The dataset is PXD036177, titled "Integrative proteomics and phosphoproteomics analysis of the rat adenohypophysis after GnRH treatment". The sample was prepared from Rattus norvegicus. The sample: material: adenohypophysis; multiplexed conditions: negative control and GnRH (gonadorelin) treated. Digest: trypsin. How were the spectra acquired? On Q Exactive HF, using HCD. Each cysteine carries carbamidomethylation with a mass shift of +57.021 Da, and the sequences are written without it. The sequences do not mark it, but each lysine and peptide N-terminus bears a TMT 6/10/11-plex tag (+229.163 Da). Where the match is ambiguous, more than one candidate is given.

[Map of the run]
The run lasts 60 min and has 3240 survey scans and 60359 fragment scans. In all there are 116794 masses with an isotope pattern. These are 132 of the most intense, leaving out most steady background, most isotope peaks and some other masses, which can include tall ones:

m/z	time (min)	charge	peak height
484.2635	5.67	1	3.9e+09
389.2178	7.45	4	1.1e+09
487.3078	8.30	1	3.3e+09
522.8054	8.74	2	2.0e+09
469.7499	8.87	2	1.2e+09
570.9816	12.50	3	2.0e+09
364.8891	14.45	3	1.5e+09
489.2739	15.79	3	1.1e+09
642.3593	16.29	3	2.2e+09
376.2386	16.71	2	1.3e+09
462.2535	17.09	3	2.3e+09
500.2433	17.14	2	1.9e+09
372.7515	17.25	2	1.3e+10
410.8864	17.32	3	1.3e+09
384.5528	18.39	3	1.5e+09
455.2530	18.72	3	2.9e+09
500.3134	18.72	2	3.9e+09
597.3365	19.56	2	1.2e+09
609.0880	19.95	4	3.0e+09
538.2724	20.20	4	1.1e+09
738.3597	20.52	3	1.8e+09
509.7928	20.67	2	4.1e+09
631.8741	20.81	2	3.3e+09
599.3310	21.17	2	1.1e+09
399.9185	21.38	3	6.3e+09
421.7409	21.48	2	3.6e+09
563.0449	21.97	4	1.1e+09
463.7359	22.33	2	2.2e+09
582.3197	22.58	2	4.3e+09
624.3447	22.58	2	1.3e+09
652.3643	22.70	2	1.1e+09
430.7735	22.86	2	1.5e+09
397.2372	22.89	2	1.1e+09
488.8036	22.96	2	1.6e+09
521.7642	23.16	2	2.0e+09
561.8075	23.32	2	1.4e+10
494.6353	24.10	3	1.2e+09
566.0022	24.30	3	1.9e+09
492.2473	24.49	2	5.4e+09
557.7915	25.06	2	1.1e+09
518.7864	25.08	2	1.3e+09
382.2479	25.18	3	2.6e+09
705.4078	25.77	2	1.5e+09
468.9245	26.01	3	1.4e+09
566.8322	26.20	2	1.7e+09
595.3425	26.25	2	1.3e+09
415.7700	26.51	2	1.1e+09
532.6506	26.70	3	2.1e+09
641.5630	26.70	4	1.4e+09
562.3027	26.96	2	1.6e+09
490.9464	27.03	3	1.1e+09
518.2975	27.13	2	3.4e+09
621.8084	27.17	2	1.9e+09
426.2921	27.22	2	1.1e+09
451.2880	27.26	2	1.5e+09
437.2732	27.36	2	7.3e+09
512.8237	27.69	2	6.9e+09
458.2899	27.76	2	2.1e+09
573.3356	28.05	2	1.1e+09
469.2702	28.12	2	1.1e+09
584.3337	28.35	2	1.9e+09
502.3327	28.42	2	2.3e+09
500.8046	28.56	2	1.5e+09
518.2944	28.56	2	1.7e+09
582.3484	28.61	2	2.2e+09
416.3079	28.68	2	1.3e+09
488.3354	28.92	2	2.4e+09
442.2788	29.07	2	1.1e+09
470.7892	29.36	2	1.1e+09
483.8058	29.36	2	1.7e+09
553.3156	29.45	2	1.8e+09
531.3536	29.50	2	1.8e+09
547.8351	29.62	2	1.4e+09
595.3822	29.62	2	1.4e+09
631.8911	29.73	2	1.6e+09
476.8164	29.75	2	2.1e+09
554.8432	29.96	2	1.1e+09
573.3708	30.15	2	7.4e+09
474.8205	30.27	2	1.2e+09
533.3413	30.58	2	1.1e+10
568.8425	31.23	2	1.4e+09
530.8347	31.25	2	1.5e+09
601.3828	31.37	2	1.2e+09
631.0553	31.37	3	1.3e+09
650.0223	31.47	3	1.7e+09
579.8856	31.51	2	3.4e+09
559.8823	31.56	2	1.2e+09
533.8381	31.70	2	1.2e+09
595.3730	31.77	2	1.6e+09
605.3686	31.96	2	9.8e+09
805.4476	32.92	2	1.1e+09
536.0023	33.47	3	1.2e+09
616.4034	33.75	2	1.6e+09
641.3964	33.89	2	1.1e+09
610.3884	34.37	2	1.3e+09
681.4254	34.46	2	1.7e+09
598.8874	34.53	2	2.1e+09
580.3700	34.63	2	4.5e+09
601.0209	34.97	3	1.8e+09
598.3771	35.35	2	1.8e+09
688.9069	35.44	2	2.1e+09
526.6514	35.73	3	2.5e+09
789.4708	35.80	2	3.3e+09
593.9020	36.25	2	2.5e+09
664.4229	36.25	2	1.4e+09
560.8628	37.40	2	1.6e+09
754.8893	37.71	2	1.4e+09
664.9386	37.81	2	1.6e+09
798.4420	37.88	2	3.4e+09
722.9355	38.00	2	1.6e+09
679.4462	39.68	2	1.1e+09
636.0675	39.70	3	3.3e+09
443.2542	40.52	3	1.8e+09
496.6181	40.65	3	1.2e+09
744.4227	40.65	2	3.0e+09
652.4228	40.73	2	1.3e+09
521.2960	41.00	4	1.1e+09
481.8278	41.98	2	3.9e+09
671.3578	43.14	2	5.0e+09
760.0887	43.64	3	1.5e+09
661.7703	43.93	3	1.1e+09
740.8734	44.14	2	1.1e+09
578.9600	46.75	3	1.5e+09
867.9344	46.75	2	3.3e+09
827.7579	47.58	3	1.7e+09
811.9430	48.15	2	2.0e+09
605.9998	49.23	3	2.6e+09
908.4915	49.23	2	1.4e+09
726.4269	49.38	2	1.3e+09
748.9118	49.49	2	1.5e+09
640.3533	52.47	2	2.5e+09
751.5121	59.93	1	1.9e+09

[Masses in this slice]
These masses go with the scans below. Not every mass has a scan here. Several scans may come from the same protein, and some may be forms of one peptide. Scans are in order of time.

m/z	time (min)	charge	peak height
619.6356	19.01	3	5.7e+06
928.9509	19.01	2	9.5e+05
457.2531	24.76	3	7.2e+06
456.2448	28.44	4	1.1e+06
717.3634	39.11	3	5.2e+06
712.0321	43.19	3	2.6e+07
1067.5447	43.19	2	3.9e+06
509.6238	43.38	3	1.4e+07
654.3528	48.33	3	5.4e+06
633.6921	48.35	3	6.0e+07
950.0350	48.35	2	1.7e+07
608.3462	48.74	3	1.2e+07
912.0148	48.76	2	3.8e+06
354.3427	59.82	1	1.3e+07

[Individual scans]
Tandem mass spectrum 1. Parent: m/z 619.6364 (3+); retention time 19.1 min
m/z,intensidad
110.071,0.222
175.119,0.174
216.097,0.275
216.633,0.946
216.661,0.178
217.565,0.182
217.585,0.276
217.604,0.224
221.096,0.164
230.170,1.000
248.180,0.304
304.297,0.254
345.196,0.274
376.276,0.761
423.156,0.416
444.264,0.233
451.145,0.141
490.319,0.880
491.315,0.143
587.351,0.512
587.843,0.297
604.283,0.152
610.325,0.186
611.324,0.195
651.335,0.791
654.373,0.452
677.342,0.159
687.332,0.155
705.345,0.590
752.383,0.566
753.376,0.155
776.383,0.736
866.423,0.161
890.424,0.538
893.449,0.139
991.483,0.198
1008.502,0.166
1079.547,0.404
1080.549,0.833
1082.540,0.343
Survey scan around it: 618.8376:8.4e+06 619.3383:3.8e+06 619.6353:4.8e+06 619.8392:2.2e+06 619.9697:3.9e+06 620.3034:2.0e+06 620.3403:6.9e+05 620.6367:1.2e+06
ID: VDCTANTNTCN[Deamidated]K
Estimated confidence: high, 95%
Annotated peaks: intact tag 230.170 | y1 376.276 | b2 444.264 | y3 651.335 | b4-H2O 687.332 | b4 705.345 | y4 752.383 | b5 776.383 | y5 866.423 | b6 890.424 | b7 991.483

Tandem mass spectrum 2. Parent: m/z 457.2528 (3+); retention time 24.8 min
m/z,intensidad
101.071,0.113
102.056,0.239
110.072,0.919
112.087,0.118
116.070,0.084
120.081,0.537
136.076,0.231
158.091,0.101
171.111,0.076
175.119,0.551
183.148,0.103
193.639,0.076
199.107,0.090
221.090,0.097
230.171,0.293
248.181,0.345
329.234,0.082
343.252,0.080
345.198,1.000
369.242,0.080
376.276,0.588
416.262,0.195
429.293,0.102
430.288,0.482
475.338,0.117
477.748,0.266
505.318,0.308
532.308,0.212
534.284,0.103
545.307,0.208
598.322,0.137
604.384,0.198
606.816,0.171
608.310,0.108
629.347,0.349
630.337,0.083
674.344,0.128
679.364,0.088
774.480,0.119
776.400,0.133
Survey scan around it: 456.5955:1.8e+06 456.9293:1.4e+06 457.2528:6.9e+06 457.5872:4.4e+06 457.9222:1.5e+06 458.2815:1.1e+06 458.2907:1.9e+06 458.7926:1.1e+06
ID: RYFEEIQR
Estimated confidence: very high, 99%
Annotated peaks: immonium Q 101.071 | immonium E 102.056 | immonium R-NH3 112.087 | immonium F 120.081 | immonium Y 136.076 | y1-NH3 158.091 | y1 175.119 | b1++ 193.639 | intact tag 230.171 | y3 416.262 | b5++ 477.748 | b2-NH3 532.308 | b6++ 534.284 | y4 545.307 | b7++ 598.322 | y5 674.344 | b3-NH3 679.364

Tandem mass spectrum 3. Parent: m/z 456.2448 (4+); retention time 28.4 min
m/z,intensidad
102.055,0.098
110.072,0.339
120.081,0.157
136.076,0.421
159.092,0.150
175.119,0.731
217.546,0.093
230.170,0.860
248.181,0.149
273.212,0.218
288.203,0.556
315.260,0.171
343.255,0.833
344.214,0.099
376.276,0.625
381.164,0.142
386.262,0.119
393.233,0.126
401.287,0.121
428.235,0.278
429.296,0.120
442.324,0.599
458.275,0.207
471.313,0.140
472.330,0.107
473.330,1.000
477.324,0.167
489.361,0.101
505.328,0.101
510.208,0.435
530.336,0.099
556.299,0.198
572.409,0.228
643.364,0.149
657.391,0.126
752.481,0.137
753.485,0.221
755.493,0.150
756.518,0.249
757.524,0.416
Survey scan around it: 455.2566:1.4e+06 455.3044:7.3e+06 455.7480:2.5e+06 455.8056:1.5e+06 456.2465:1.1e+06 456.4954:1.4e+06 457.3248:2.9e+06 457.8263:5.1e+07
ID: unknown

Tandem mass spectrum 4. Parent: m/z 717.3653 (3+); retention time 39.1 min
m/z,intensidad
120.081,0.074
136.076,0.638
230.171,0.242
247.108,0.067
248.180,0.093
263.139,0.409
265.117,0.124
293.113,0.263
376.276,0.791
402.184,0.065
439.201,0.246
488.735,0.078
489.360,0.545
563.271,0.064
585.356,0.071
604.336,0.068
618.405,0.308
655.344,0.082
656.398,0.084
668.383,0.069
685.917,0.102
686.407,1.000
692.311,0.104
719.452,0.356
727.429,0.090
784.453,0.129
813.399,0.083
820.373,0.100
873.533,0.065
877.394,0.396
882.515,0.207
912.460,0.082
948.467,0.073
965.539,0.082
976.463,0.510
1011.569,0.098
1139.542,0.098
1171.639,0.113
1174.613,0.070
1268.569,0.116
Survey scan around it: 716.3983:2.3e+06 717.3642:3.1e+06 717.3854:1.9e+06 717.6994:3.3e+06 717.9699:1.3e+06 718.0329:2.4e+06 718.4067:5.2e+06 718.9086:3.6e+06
ID: EM[Oxidation]GEQGVYEYTELK
Estimated confidence: very high, 99%
Annotated peaks: immonium Y 136.076 | intact tag 230.171 | int YT-H2O 247.108 | int VY 263.139 | int YT 265.117 | int YE 293.113 | y1 376.276 | y2 489.360 | b3 563.271 | y3 618.405 | b4 692.311 | y4 719.452 | b6-CH4SO 813.399 | b5 820.373 | b6 877.394 | y5 882.515 | b7-CH4SO 912.460 | a7 948.467 | b7 976.463 | y7 1174.613 | b9 1268.569

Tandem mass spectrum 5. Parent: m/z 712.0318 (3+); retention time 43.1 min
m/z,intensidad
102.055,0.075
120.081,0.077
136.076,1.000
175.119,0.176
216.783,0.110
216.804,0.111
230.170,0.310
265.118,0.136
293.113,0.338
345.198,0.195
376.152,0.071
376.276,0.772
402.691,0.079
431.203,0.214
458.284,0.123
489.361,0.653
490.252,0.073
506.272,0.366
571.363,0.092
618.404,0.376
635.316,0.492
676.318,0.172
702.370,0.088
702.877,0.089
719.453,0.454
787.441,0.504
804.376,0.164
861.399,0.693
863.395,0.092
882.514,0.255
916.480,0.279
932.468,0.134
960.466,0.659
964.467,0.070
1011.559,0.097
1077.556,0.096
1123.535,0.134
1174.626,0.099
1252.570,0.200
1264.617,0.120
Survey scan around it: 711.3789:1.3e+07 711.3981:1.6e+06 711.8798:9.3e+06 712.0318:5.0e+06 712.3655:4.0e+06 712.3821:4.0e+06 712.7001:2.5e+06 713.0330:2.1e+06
Relative to scan 4, this peptide measures about 16.00 Da lighter. Shared peaks include that scan's y1, y2, y3, y4, y5 and y7. Shifted by that mass: scan 4's b4 to 676.318, b5 to 804.376, b6 to 861.399, b7 to 960.466, b9 to 1252.570.
ID: EMGEQGVYEYTELK
Estimated confidence: very high, 99%
Annotated peaks: immonium E 102.055 | immonium Y 136.076 | intact tag 230.170 | int YT 265.118 | int YE 293.113 | y1 376.276 | y2 489.361 | b2 490.252 | y3 618.404 | b4 676.318 | y4 719.453 | b5 804.376 | b6 861.399 | y5 882.514 | a7 932.468 | b7 960.466 | y6 1011.559 | b8 1123.535 | y7 1174.626 | b9 1252.570
Probable co-eluting peptide: DLLTDEPFSR, charge 2, m/z 711.38; its peaks: y1 175.119 | b2 458.284 | y4 506.272 | b3 571.363 | y5 635.316 | b5 787.441 | b6 916.480 | y9 1077.556

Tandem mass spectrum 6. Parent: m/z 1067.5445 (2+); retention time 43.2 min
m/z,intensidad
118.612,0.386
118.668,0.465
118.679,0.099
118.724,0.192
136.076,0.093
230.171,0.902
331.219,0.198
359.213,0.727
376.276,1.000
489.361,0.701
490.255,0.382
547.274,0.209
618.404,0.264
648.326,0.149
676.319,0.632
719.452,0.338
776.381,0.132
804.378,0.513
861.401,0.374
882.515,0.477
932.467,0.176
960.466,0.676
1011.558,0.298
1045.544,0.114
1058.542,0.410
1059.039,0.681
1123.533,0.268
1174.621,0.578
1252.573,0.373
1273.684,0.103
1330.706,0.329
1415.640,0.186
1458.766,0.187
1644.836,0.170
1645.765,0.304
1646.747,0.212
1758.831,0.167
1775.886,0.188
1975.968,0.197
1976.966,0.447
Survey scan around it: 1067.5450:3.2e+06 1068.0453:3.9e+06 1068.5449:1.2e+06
The same neutral mass as scan 5, at another charge and at about the same time. Recurring here: scan 5's b9, y1, y2, y3, y4, y5, y6 and y7.
ID: EMGEQGVYEYTELK
Estimated confidence: very high, 99%
Annotated peaks: immonium Y 136.076 | intact tag 230.171 | a1 331.219 | b1 359.213 | y1 376.276 | y2 489.361 | b2 490.255 | b3 547.274 | y3 618.404 | a4 648.326 | b4 676.319 | y4 719.452 | a5 776.381 | b5 804.378 | b6 861.401 | y5 882.515 | a7 932.467 | b7 960.466 | y6 1011.558 | precursor-H2O++ 1058.542 | precursor-NH3++ 1059.039 | b8 1123.533 | y7 1174.621 | b9 1252.573 | y8 1273.684 | y9 1330.706 | b10 1415.640 | y10 1458.766 | y12 1644.836 | y13 1775.886

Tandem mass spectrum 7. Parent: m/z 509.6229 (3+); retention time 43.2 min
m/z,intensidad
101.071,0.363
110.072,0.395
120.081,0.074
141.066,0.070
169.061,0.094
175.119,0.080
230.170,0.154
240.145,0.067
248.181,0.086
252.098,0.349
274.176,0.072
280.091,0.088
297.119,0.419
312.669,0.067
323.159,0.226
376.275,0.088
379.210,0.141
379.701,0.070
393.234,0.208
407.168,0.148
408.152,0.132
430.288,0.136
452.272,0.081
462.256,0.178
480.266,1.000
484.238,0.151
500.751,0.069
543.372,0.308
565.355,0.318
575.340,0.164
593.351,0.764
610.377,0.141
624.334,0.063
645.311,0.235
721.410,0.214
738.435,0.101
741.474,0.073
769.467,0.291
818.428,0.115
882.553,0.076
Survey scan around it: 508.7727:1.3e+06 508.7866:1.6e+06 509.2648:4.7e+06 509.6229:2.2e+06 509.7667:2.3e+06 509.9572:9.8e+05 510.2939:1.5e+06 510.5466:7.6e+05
ID: LSLPEIHEGFR
Estimated confidence: very high, 99%
Annotated peaks: immonium H 110.072 | immonium F 120.081 | y1 175.119 | intact tag 230.170 | y5++ 323.159 | y3 379.210 | y6++ 379.701 | b2 430.288 | y8-NH3++ 484.238 | b3 543.372 | y5 645.311 | a5 741.474 | b5 769.467 | b6 882.553

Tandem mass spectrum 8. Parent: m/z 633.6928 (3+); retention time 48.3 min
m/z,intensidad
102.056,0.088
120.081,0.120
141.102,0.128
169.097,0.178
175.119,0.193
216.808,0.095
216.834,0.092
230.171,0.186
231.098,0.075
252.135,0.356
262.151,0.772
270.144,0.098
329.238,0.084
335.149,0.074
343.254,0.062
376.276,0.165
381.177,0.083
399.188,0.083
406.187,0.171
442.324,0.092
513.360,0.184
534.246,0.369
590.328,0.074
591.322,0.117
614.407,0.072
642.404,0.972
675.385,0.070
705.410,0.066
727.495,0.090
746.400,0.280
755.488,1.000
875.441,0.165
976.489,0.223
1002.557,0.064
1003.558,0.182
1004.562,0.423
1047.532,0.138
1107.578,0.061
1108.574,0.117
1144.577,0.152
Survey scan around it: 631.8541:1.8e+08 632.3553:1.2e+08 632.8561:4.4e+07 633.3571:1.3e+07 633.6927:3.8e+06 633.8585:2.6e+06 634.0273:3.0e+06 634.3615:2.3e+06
ID: VLAELPATELVQACR
Estimated confidence: very high, 99%
Annotated peaks: immonium E 102.056 | int PA-CO 141.102 | int PA 169.097 | y1 175.119 | intact tag 230.171 | int TE 231.098 | int PAT-H2O 252.135 | int PAT 270.144 | b1 329.238 | y2 335.149 | int PATE 399.188 | y3 406.187 | b2 442.324 | b3 513.360 | y4 534.246 | a4 614.407 | b4 642.404 | a5 727.495 | y6 746.400 | b5 755.488 | y7 875.441 | y8 976.489 | y9 1047.532 | y10 1144.577

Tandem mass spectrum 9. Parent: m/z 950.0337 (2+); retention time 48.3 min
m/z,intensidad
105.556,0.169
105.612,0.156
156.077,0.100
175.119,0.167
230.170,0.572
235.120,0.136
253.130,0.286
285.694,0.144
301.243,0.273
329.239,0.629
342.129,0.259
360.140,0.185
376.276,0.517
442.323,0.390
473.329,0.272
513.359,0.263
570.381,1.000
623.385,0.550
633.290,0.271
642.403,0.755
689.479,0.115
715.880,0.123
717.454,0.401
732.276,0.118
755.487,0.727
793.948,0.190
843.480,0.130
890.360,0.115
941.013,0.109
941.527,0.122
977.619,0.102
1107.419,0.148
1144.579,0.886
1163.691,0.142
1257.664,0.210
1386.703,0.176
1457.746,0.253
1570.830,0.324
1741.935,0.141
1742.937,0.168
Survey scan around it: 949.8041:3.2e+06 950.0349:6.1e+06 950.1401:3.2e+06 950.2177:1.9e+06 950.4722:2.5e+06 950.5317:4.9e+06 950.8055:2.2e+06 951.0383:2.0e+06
Same neutral mass as scan 8, in a different charge state and at about the same time. Recurring here: scan 8's b1, b2, b3, b4, b5, y1 and y10.
ID: VLAELPATELVQACR
Estimated confidence: high, 90%
Annotated peaks: y1 175.119 | intact tag 230.170 | a1 301.243 | b1 329.239 | b2 442.323 | b3 513.359 | b4 642.403 | b5 755.487 | precursor-NH3++ 941.527 | y10 1144.579 | y11 1257.664 | y12 1386.703 | y13 1457.746 | y14 1570.830

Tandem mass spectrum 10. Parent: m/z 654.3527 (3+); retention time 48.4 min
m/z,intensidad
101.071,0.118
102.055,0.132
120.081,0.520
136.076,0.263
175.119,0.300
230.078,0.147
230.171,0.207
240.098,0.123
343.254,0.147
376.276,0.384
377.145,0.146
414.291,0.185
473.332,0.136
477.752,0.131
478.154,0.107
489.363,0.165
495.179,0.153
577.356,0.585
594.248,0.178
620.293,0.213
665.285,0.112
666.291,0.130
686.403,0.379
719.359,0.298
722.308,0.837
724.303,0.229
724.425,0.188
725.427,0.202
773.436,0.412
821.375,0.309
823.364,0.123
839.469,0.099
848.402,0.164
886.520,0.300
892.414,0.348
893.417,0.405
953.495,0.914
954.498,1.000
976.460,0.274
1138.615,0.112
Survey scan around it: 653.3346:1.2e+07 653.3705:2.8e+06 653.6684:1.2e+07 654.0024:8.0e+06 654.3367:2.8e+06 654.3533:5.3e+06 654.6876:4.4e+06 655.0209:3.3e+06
ID: M[Oxidation]NEVEQVLSPGMLLR
Estimated confidence: very high, 99%
Annotated peaks: immonium Q 101.071 | immonium E 102.055 | y1 175.119 | intact tag 230.171 | b3 620.293 | y6 686.403 | b4 719.359 | y7 773.436 | b5 848.402 | y8 886.520 | b6 976.460

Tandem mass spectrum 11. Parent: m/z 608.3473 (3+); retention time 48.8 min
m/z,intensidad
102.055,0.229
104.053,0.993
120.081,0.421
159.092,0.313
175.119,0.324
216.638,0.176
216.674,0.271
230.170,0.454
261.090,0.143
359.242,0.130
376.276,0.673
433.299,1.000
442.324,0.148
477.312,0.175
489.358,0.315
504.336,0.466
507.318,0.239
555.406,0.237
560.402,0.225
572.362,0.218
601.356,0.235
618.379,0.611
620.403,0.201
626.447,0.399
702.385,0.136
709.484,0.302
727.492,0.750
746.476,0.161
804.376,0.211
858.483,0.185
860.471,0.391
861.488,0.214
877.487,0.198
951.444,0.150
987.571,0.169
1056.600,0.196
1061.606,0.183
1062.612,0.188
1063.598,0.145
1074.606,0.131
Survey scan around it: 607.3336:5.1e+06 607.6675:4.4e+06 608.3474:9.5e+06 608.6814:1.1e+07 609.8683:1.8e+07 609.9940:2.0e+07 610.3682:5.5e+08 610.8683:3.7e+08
ID: VLLATMESMNAGK
Estimated confidence: very high, 99%
Annotated peaks: immonium E 102.055 | immonium M 104.053 | intact tag 230.170 | int ME 261.090 | y1 376.276 | y2 433.299 | b2 442.324 | y3 504.336 | b3 555.406 | y4-NH3 601.356 | y4 618.379 | b4 626.447 | b5-H2O 709.484 | b5 727.492 | b7 987.571 | b8-H2O 1056.600 | b8 1074.606

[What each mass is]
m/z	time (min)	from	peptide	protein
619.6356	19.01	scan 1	VDCTANTNTCN[Deamidated]K	Pdia3
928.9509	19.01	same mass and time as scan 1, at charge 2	VDCTANTNTCN[Deamidated]K	Pdia3
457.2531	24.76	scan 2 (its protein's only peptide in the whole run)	RYFEEIQR	Ncoa5 (rests on one peptide)
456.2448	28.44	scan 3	unknown	-
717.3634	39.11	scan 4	EM[Oxidation]GEQGVYEYTELK	Aldh1a7
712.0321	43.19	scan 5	EMGEQGVYEYTELK	Aldh1a7
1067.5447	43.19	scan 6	EMGEQGVYEYTELK	Aldh1a7
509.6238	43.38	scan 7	LSLPEIHEGFR	Serpina4
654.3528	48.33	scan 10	M[Oxidation]NEVEQVLSPGMLLR	Serpina4
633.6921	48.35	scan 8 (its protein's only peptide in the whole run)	VLAELPATELVQACR	Fbxo2 (rests on one peptide)
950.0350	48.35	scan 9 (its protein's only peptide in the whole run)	VLAELPATELVQACR	Fbxo2 (rests on one peptide)
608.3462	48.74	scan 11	VLLATMESMNAGK	Aldh1a7
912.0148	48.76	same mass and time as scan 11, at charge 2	VLLATMESMNAGK	Aldh1a7
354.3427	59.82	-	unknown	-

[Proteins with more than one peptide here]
- Scans 4, 5, 6 and 11: 2 peptides of Aldehyde dehydrogenase, cytosolic 1 (Aldh1a7, P13601). These scans cover residues 101-113 and 477-490 of its 501 residues.
- Scans 7 and 10: 2 peptides of Serpin family A member 4 (Serpina4, A0ABK0LIE8). These scans cover residues 139-149 and 313-327 of its 453 residues.